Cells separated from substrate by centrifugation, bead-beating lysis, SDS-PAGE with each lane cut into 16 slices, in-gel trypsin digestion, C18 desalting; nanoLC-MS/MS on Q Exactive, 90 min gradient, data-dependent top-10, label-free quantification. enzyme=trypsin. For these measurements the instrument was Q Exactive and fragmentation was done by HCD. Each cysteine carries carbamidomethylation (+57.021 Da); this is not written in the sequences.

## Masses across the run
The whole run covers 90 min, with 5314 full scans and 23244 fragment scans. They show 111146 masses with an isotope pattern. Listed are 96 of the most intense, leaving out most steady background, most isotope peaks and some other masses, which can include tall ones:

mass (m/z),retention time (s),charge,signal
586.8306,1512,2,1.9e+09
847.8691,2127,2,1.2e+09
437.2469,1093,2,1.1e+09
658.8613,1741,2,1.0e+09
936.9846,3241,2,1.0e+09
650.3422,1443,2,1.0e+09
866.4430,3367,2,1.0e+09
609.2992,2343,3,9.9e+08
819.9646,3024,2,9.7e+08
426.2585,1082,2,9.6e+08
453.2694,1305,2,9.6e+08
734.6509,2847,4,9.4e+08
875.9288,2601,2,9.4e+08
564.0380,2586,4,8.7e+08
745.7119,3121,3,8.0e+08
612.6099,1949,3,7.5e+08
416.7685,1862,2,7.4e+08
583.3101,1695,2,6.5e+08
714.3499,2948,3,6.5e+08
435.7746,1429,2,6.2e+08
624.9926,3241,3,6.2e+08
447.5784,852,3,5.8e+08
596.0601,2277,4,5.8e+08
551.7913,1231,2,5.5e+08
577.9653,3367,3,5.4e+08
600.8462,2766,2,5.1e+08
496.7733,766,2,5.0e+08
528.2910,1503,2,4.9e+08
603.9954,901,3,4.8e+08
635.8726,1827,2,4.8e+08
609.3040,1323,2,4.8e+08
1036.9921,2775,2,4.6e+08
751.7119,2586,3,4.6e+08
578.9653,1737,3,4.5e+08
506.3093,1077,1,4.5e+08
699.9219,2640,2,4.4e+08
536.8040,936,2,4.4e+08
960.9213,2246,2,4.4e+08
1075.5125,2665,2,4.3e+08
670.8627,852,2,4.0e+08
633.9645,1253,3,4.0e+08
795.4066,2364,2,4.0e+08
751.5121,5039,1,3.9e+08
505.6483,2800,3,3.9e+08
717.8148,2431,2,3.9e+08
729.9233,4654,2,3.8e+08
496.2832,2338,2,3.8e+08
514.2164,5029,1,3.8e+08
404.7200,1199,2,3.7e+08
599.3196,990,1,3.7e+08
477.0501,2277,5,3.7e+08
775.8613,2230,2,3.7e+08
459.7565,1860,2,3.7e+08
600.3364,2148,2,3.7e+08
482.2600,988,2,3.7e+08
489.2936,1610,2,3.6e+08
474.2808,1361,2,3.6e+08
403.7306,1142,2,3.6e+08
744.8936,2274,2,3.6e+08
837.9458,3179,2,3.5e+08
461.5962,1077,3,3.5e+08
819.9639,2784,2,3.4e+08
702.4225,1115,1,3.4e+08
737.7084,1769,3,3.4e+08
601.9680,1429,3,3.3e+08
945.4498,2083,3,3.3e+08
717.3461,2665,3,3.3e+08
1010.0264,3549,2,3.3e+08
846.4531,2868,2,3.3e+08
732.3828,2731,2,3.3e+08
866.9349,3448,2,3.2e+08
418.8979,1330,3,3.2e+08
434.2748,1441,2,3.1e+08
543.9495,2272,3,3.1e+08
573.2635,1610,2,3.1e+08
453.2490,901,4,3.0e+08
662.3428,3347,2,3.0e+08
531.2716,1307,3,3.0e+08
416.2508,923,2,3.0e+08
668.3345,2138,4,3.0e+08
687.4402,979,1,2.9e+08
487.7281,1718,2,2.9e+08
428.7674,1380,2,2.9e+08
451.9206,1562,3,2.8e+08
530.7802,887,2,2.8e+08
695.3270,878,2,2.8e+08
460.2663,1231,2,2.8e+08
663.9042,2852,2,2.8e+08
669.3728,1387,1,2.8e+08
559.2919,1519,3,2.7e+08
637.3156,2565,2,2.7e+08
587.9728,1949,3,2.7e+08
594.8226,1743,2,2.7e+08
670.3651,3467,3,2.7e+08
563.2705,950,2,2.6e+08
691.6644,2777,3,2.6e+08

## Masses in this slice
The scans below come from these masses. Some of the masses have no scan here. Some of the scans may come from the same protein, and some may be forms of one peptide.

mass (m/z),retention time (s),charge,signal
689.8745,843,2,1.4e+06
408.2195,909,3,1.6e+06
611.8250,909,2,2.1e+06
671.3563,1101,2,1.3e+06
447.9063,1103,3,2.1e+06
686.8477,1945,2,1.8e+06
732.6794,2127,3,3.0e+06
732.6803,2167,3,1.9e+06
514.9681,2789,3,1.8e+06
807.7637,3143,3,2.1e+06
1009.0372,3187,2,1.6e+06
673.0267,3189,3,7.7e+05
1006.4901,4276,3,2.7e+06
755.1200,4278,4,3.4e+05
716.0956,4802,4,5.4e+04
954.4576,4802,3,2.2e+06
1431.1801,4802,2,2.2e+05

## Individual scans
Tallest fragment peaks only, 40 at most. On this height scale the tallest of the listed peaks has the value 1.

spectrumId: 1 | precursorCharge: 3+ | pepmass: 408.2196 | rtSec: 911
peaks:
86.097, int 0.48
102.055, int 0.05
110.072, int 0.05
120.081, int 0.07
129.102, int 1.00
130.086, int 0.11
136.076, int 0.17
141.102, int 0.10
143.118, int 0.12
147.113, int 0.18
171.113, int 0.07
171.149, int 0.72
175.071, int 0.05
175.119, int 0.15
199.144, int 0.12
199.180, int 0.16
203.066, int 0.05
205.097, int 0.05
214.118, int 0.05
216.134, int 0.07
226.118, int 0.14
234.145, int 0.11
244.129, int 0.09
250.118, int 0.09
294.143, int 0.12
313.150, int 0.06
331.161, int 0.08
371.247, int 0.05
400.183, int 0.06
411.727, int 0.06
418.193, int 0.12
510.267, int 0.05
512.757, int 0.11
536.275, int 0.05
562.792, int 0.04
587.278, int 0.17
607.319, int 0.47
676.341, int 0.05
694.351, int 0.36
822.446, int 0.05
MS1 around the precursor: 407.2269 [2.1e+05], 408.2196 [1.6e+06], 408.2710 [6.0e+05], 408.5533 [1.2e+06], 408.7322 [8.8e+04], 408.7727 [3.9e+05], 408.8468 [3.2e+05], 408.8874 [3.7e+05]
Proposed peptides: {"VVSDKSPTSFR": "secure"}
Protein: Hydrogenase, Fe-only (Cthe_0430, A3DCI9, Acetivibrio thermocellus)
Matched peaks: 175.119 y(1)+, 510.267 y(4)+, 607.319 y(5)+, 694.351 y(6)+, 822.446 y(7)+, 411.727 y(7)++, 512.757 y(9)++, 199.144 b(2)+, 676.341 y(6)-H2O+, 171.149 a(2)+, 313.150 int. SDK-H2O, 331.161 int. SDK, 418.193 int. SDKS, 120.081 F immonium

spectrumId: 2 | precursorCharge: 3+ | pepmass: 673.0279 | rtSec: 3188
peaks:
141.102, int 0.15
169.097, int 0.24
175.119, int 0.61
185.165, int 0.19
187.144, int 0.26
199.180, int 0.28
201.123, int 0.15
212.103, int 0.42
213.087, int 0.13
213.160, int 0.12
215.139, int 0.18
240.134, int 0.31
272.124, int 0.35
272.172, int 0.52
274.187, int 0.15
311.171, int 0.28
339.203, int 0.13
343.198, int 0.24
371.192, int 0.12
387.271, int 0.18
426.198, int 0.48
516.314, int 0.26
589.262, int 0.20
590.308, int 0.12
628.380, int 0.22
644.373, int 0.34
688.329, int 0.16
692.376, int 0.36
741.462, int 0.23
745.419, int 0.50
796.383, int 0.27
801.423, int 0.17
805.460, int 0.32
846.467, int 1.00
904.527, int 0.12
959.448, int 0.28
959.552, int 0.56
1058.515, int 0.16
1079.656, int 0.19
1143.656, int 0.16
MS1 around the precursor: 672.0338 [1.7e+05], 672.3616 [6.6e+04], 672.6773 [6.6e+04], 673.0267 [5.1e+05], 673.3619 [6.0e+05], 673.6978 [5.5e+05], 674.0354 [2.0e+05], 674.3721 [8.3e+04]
Proposed peptides: {"VN(+0.98)GVPNVDYVLTTQELVR": "probable"}
Protein: Hydrogenase, Fe-only (Cthe_0430, A3DCI9, Acetivibrio thermocellus)
Matched peaks: 175.119 y(1)+, 274.187 y(2)+, 387.271 y(3)+, 516.314 y(4)+, 644.373 y(5)+, 745.419 y(6)+, 846.467 y(7)+, 959.552 y(8)+, 272.124 b(3)+, 371.192 b(4)+, 796.383 b(8)+, 959.448 b(9)+, 1058.515 b(10)+, 343.198 a(4)+, 185.165 int. VL-CO, 187.144 int. LT-CO, 212.103 int. PN, 213.160 int. VL, 215.139 int. LT, 311.171 int. VPN, 426.198 int. PNVD, 589.262 int. PNVDY, 688.329 int. PNVDYV

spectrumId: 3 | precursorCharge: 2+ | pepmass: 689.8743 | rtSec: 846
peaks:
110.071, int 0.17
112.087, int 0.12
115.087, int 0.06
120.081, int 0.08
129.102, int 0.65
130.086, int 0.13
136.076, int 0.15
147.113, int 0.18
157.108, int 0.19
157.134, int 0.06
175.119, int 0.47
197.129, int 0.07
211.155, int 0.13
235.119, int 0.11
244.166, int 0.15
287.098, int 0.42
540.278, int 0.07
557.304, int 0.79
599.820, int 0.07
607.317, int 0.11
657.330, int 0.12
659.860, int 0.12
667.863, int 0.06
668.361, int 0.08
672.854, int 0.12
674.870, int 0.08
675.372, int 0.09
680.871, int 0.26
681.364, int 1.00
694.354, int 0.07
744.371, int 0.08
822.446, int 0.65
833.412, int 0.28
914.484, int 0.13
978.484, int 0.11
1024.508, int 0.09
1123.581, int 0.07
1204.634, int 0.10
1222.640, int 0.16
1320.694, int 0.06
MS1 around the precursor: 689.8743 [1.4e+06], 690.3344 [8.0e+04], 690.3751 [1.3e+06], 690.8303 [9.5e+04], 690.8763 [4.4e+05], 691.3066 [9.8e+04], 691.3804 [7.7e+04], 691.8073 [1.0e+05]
Compared with scan 1, the neutral mass is about 156.10 Da heavier. The peaks in common include that scan's y(1)+, y(5)+, y(6)+ and y(7)+.
Proposed peptides: {"RVVSDKSPTSFR": "secure"}
Protein: Hydrogenase, Fe-only (Cthe_0430, A3DCI9, Acetivibrio thermocellus)
Matched peaks: 175.119 y(1)+, 607.317 y(5)+, 694.354 y(6)+, 822.446 y(7)+, 1024.508 y(9)+, 1123.581 y(10)+, 1222.640 y(11)+, 557.304 b(5)+, 1204.634 b(11)+, 157.108 y(1)-H2O+, 540.278 b(5)-NH3+, 680.871 prec-H2O++, 681.364 prec-NH3++, 112.087 R-NH3 immonium, 120.081 F immonium

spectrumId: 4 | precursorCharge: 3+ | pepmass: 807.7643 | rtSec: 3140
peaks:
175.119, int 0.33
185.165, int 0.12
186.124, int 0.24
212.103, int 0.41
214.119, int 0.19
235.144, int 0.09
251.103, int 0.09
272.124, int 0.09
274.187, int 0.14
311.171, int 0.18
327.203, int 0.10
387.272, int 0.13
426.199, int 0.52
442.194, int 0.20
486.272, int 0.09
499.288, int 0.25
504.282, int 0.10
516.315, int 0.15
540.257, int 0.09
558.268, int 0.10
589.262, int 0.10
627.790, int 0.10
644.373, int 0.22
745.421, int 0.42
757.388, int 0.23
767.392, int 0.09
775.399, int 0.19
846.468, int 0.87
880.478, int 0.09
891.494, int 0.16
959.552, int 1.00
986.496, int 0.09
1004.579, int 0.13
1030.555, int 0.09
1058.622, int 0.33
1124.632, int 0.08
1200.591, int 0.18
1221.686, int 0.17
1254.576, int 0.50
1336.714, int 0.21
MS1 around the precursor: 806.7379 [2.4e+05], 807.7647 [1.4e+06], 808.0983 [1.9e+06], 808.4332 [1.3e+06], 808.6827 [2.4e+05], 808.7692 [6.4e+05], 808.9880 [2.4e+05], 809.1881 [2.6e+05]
Against scan 2, this peptide measures about 404.21 Da heavier. Shared peaks include that scan's y(1)+, y(2)+, y(3)+, y(4)+, y(5)+, y(6)+, y(7)+ and y(8)+. Moved by the same mass: that scan's b(4)+ to 775.399 (b(7)+ here), b(8)+ to 1200.591 (b(11)+ here).
Proposed peptides: {"EFKVN(+0.98)GVPNVDYVLTTQELVR": "probable"}
Protein: Hydrogenase, Fe-only (Cthe_0430, A3DCI9, Acetivibrio thermocellus)
Matched peaks: 175.119 y(1)+, 274.187 y(2)+, 387.272 y(3)+, 516.315 y(4)+, 644.373 y(5)+, 745.421 y(6)+, 846.468 y(7)+, 959.552 y(8)+, 1058.622 y(9)+, 1221.686 y(10)+, 1336.714 y(11)+, 504.282 b(4)+, 775.399 b(7)+, 986.496 b(9)+, 1200.591 b(11)+, 499.288 y(4)-NH3+, 486.272 b(4)-H2O+, 757.388 b(7)-H2O+, 186.124 int. NV-CO, 212.103 int. PN, 214.119 int. NV, 272.124 int. VN(+0.98)G, 311.171 int. VPN, 426.199 int. PNVD, 589.262 int. PNVDY

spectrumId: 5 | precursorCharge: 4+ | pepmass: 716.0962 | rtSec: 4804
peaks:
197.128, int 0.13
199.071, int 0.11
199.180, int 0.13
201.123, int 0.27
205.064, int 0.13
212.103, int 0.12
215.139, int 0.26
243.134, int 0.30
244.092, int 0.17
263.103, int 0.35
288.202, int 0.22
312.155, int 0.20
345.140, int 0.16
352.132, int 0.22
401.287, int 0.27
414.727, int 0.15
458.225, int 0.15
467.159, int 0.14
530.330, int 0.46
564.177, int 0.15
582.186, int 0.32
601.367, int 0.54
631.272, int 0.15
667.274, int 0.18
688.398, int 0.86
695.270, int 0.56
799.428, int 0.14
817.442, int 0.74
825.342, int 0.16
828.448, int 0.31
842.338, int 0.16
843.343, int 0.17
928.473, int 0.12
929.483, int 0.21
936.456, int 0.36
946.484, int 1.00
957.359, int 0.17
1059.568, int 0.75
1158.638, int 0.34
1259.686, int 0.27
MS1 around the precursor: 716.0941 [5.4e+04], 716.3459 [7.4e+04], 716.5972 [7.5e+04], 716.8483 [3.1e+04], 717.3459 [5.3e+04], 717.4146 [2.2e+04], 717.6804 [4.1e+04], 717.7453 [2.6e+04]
Proposed peptides: {"M(+15.99)GFDDIFDTSTGADLTVLEESAELLR": "secure"}
Protein: Hydrogenase, Fe-only (Cthe_0430, A3DCI9, Acetivibrio thermocellus)
Matched peaks: 288.202 y(2)+, 401.287 y(3)+, 530.330 y(4)+, 601.367 y(5)+, 688.398 y(6)+, 817.442 y(7)+, 946.484 y(8)+, 1059.568 y(9)+, 1158.638 y(10)+, 1259.686 y(11)+, 205.064 b(2)+, 352.132 b(3)+, 467.159 b(4)+, 582.186 b(5)+, 695.270 b(6)+, 842.338 b(7)+, 957.359 b(8)+, 799.428 y(7)-H2O+, 928.473 y(8)-H2O+, 564.177 b(5)-H2O+, 631.272 b(6)-CH4SO+, 667.274 a(6)+, 197.128 int. LT-H2O, 201.123 int. TV, 215.139 int. LT, 243.134 int. LE, 244.092 int. GAD, 263.103 int. FD, 345.140 int. TGAD, 843.343 b(7)+ isotope

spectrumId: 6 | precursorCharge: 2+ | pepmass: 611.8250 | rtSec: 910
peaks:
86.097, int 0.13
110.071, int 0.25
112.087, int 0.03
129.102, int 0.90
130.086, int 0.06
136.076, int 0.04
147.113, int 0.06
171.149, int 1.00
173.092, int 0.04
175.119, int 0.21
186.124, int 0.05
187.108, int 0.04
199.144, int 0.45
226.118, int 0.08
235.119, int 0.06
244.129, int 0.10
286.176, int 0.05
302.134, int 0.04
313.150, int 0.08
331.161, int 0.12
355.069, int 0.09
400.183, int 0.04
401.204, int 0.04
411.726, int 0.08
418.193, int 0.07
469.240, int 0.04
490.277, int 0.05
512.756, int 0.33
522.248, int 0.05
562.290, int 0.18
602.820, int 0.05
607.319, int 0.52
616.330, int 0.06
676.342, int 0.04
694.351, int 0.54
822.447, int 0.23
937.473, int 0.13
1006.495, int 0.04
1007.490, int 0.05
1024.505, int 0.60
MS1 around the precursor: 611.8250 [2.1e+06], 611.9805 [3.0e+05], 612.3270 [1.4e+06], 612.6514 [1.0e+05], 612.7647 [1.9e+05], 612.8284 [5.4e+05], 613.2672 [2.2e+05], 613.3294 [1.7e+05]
The same neutral mass as scan 1, at another charge and at about the same time. Recurring here: that scan's b(2)+, y(1)+, y(5)+, y(6)+, y(7)+, y(7)++ and y(9)++.
Proposed peptides: {"VVSDKSPTSFR": "secure"}
Protein: Hydrogenase, Fe-only (Cthe_0430, A3DCI9, Acetivibrio thermocellus)
Matched peaks: 175.119 y(1)+, 607.319 y(5)+, 694.351 y(6)+, 822.447 y(7)+, 411.726 y(7)++, 937.473 y(8)+, 469.240 y(8)++, 1024.505 y(9)+, 512.756 y(9)++, 562.290 y(10)++, 199.144 b(2)+, 286.176 b(3)+, 401.204 b(4)+, 616.330 b(6)+, 676.342 y(6)-H2O+, 1006.495 y(9)-H2O+, 171.149 a(2)+, 602.820 prec-H2O++, 187.108 int. VS, 244.129 int. DK, 302.134 int. VSD, 313.150 int. SDK-H2O, 331.161 int. SDK, 418.193 int. SDKS, 112.087 R-NH3 immonium, 1007.490 y(9)-H2O+ isotope

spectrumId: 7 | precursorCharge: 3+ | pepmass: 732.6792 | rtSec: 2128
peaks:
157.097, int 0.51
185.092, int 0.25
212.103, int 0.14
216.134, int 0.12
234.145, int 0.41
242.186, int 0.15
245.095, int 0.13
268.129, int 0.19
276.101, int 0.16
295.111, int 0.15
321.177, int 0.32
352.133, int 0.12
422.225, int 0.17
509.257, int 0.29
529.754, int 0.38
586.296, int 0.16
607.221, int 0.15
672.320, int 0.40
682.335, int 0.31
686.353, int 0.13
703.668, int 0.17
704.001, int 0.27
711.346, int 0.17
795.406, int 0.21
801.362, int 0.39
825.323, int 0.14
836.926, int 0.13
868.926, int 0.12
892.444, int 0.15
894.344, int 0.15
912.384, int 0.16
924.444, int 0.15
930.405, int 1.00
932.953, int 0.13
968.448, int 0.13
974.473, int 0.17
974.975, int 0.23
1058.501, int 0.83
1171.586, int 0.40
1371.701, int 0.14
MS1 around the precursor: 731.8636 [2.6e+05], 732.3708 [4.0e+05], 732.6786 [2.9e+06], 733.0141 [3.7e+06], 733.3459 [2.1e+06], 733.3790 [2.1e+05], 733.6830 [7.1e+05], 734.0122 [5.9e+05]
Proposed peptides: {"SPM(+15.99)QM(+15.99)FASIIKEEYSTSSK": "secure"}
Protein: Hydrogenase, Fe-only (Cthe_0430, A3DCI9, Acetivibrio thermocellus)
Matched peaks: 234.145 y(2)+, 321.177 y(3)+, 422.225 y(4)+, 509.257 y(5)+, 672.320 y(6)+, 801.362 y(7)+, 930.405 y(8)+, 1058.501 y(9)+, 529.754 y(9)++, 1171.586 y(10)+, 586.296 y(10)++, 1371.701 y(12)+, 686.353 y(12)++, 795.406 y(14)++, 868.926 y(15)++, 932.953 y(16)++, 703.668 y(18)+++, 185.092 b(2)+, 607.221 b(5)+, 825.323 b(7)+, 216.134 y(2)-H2O+, 836.926 y(15)-CH4SO++, 924.444 y(16)-NH3++, 268.129 b(3)-CH4SO+, 894.344 b(8)-H2O+, 157.097 a(2)+, 711.346 prec-CH4SO+++, 242.186 int. IK, 245.095 int. PM(+15.99), 276.101 int. M(+15.99)Q, 295.111 int. M(+15.99)F, 704.001 y(18)+++ isotope

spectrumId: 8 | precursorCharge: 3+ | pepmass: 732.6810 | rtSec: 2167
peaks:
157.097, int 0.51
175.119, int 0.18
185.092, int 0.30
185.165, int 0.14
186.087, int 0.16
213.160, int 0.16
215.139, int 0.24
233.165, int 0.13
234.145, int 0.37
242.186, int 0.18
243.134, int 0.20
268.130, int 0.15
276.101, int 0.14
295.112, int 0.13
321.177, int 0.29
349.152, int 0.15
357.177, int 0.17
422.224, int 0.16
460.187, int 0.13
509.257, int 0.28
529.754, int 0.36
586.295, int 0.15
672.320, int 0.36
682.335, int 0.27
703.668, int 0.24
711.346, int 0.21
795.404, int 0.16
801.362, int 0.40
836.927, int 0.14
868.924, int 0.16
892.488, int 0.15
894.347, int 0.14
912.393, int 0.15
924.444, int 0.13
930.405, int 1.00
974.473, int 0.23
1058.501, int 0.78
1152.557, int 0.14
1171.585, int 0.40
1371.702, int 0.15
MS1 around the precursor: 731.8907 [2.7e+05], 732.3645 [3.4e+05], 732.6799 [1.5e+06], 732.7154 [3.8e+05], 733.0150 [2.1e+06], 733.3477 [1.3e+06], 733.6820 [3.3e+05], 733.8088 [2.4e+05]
The same precursor as scan 7. Shared peaks include scan 7's y(9)+, y(9)++, y(10)+, y(10)++, y(12)+, y(14)++, y(15)++ and y(18)+++.
Proposed peptides: {"SPM(+15.99)QM(+15.99)FASIIKEEYSTSSK": "secure"}
Protein: Hydrogenase, Fe-only (Cthe_0430, A3DCI9, Acetivibrio thermocellus)
Matched peaks: 234.145 y(2)+, 321.177 y(3)+, 422.224 y(4)+, 509.257 y(5)+, 672.320 y(6)+, 801.362 y(7)+, 930.405 y(8)+, 1058.501 y(9)+, 529.754 y(9)++, 1171.585 y(10)+, 586.295 y(10)++, 1371.702 y(12)+, 795.404 y(14)++, 868.924 y(15)++, 703.668 y(18)+++, 185.092 b(2)+, 460.187 b(4)+, 912.393 y(8)-H2O+, 836.927 y(15)-CH4SO++, 924.444 y(16)-NH3++, 268.130 b(3)-CH4SO+, 894.347 b(8)-H2O+, 157.097 a(2)+, 711.346 prec-CH4SO+++, 242.186 int. IK, 276.101 int. M(+15.99)Q, 295.112 int. M(+15.99)F

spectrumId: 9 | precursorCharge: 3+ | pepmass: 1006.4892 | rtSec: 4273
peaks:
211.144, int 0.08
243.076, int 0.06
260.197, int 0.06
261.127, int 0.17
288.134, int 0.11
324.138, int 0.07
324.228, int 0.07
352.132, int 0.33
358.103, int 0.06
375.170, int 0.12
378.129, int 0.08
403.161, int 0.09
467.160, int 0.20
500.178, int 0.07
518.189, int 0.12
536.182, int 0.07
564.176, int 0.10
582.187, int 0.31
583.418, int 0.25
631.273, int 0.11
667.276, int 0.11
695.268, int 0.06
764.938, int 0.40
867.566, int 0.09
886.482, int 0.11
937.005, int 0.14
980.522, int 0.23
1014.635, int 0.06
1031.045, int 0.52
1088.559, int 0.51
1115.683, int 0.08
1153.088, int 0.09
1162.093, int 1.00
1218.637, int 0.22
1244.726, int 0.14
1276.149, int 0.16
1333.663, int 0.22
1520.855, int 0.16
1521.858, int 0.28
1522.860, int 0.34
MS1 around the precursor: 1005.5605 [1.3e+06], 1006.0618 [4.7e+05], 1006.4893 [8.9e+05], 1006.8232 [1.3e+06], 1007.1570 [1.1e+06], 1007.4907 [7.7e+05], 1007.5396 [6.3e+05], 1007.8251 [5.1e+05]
Compared with scan 5, the neutral mass is about 156.09 Da heavier. Shared peaks include that scan's b(3)+, b(4)+, b(5)+ and b(6)+.
Proposed peptides: {"M(+15.99)GFDDIFDTSTGADLTVLEESAELLRR": "probable"}
Protein: Hydrogenase, Fe-only (Cthe_0430, A3DCI9, Acetivibrio thermocellus)
Matched peaks: 764.938 y(13)++, 886.482 y(16)++, 937.005 y(17)++, 980.522 y(18)++, 1031.045 y(19)++, 1088.559 y(20)++, 1162.093 y(21)++, 1218.637 y(22)++, 1276.149 y(23)++, 1333.663 y(24)++, 352.132 b(3)+, 467.160 b(4)+, 582.187 b(5)+, 695.268 b(6)+, 1153.088 y(21)-H2O++, 288.134 b(3)-CH4SO+, 403.161 b(4)-CH4SO+, 518.189 b(5)-CH4SO+, 564.176 b(5)-H2O+, 631.273 b(6)-CH4SO+, 324.138 a(3)+, 667.276 a(6)+, 378.129 int. FDD
Another precursor seems to contribute: TVEQGLFDM(+15.99)PTVLNNVETFANVPLIIK/3 at m/z 1006.87, with 260.197 y(2)+, 583.418 y(5)+, 867.566 y(8)+, 1014.635 y(9)+, 1115.683 y(10)+, 1244.726 y(11)+

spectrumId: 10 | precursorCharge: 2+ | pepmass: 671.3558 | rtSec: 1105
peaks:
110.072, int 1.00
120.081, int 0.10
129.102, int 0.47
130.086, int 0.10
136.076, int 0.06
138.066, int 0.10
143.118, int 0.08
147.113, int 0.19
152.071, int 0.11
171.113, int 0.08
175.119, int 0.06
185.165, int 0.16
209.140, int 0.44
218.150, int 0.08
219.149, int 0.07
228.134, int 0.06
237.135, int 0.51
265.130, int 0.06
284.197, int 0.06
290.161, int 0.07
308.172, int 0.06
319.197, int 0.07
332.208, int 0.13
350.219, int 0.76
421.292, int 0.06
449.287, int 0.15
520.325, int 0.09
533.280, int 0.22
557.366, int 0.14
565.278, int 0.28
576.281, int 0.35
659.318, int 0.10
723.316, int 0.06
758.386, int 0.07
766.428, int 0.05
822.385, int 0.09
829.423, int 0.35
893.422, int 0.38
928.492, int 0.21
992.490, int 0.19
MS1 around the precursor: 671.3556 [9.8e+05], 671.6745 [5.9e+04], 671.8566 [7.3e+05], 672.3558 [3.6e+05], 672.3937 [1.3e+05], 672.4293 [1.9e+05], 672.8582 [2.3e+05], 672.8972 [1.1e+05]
Proposed peptides: {"LVHVAVM(+15.99)PCTAK": "secure"}
Protein: Hydrogenase, Fe-only (Cthe_0430, A3DCI9, Acetivibrio thermocellus)
Matched peaks: 147.113 y(1)+, 218.150 y(2)+, 319.197 y(3)+, 576.281 y(5)+, 723.316 y(6)+, 822.385 y(7)+, 893.422 y(8)+, 992.490 y(9)+, 565.278 y(10)++, 350.219 b(3)+, 449.287 b(4)+, 520.325 b(5)+, 766.428 b(7)+, 129.102 y(1)-H2O+, 130.086 y(1)-NH3+, 659.318 y(6)-CH4SO+, 758.386 y(7)-CH4SO+, 829.423 y(8)-CH4SO+, 928.492 y(9)-CH4SO+, 533.280 y(10)-CH4SO++, 332.208 b(3)-H2O+, 185.165 a(2)+, 421.292 a(4)+, 143.118 int. VA-CO, 171.113 int. VA, 209.140 int. VH-CO, 237.135 int. VH, 308.172 int. HVA, 110.072 H immonium

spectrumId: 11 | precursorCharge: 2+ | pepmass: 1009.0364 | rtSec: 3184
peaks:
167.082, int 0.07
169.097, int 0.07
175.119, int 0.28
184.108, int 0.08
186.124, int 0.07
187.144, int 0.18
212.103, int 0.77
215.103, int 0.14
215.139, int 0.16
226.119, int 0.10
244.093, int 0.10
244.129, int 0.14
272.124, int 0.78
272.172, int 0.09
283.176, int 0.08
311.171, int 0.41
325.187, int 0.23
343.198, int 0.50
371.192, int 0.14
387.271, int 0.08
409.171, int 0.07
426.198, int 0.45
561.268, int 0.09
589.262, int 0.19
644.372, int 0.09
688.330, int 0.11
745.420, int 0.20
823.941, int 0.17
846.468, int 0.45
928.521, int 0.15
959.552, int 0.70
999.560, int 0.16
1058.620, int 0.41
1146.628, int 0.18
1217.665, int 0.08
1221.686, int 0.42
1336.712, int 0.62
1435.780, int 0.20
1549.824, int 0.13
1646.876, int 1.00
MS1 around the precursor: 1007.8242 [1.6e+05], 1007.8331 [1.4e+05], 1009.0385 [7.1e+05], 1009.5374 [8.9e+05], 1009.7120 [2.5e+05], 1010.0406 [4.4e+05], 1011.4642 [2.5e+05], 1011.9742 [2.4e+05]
Same neutral mass as scan 2, at another charge and at about the same time. Shared peaks include scan 2's b(3)+, b(4)+, y(1)+, y(3)+, y(5)+, y(6)+, y(7)+ and y(8)+.
Proposed peptides: {"VN(+0.98)GVPNVDYVLTTQELVR": "secure"}
Protein: Hydrogenase, Fe-only (Cthe_0430, A3DCI9, Acetivibrio thermocellus)
Matched peaks: 175.119 y(1)+, 387.271 y(3)+, 644.372 y(5)+, 745.420 y(6)+, 846.468 y(7)+, 959.552 y(8)+, 1058.620 y(9)+, 1221.686 y(10)+, 1336.712 y(11)+, 1435.780 y(12)+, 1549.824 y(13)+, 1646.876 y(14)+, 823.941 y(14)++, 215.103 b(2)+, 272.124 b(3)+, 371.192 b(4)+, 244.129 a(3)+, 343.198 a(4)+, 184.108 int. PN-CO, 187.144 int. LT-CO, 212.103 int. PN, 215.139 int. LT, 311.171 int. VPN, 426.198 int. PNVD, 589.262 int. PNVDY, 688.330 int. PNVDYV

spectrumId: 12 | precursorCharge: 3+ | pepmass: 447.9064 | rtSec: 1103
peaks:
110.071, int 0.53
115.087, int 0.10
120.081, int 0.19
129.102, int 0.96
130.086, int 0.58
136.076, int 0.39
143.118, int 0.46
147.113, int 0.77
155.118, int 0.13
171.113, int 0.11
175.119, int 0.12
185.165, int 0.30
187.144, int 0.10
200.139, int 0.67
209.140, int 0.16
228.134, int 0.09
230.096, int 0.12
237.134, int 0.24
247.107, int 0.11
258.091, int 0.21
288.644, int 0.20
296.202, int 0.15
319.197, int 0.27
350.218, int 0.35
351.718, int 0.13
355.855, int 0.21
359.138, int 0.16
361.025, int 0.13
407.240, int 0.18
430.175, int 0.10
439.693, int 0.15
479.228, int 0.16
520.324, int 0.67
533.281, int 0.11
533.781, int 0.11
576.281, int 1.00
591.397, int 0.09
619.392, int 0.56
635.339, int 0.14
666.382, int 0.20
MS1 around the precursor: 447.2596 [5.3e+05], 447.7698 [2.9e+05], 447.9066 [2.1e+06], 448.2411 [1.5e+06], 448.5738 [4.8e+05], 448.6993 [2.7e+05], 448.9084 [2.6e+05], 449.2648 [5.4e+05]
The same neutral mass as scan 10, at another charge and at about the same time. The peaks in common include scan 10's b(3)+, b(5)+, y(1)+, y(3)+ and y(5)+.
Proposed peptides: {"LVHVAVM(+15.99)PCTAK": "secure"}
Protein: Hydrogenase, Fe-only (Cthe_0430, A3DCI9, Acetivibrio thermocellus)
Matched peaks: 147.113 y(1)+, 319.197 y(3)+, 479.228 y(4)+, 576.281 y(5)+, 288.644 y(5)++, 350.218 b(3)+, 520.324 b(5)+, 619.392 b(6)+, 129.102 y(1)-H2O+, 130.086 y(1)-NH3+, 200.139 y(2)-H2O+, 185.165 a(2)+, 591.397 a(6)+, 143.118 int. VA-CO, 171.113 int. VA, 209.140 int. VH-CO, 230.096 int. PC-CO, 237.134 int. VH, 258.091 int. PC, 359.138 int. PCT, 407.240 int. VHVA, 430.175 int. PCTA, 110.071 H immonium

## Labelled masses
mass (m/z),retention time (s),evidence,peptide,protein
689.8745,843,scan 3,RVVSDKSPTSFR,"Hydrogenase, Fe-only (A3DCI9)"
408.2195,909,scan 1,VVSDKSPTSFR,"Hydrogenase, Fe-only (A3DCI9)"
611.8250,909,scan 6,VVSDKSPTSFR,"Hydrogenase, Fe-only (A3DCI9)"
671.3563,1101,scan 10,LVHVAVM(+15.99)PCTAK,"Hydrogenase, Fe-only (A3DCI9)"
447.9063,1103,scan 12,LVHVAVM(+15.99)PCTAK,"Hydrogenase, Fe-only (A3DCI9)"
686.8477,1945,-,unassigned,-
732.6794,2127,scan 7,SPM(+15.99)QM(+15.99)FASIIKEEYSTSSK,"Hydrogenase, Fe-only (A3DCI9)"
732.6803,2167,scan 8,SPM(+15.99)QM(+15.99)FASIIKEEYSTSSK,"Hydrogenase, Fe-only (A3DCI9)"
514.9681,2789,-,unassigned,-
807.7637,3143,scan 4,EFKVN(+0.98)GVPNVDYVLTTQELVR,"Hydrogenase, Fe-only (A3DCI9)"
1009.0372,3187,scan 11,VN(+0.98)GVPNVDYVLTTQELVR,"Hydrogenase, Fe-only (A3DCI9)"
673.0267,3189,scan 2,VN(+0.98)GVPNVDYVLTTQELVR,"Hydrogenase, Fe-only (A3DCI9)"
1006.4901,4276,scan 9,M(+15.99)GFDDIFDTSTGADLTVLEESAELLRR,"Hydrogenase, Fe-only (A3DCI9)"
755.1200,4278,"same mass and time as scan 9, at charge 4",M(+15.99)GFDDIFDTSTGADLTVLEESAELLRR,"Hydrogenase, Fe-only (A3DCI9)"
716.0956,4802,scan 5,M(+15.99)GFDDIFDTSTGADLTVLEESAELLR,"Hydrogenase, Fe-only (A3DCI9)"
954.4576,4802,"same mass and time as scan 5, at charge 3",M(+15.99)GFDDIFDTSTGADLTVLEESAELLR,"Hydrogenase, Fe-only (A3DCI9)"
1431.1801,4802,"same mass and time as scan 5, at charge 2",M(+15.99)GFDDIFDTSTGADLTVLEESAELLR,"Hydrogenase, Fe-only (A3DCI9)"

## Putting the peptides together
- Scans 1, 2, 3, 4, 5, 6, 7, 8, 9, 10, 11 and 12: 8 peptides of Hydrogenase, Fe-only (Cthe_0430, A3DCI9, Acetivibrio thermocellus). These scans cover residues 261-287, 325-343, 345-356, 364-384 and 428-439 of its 566 residues.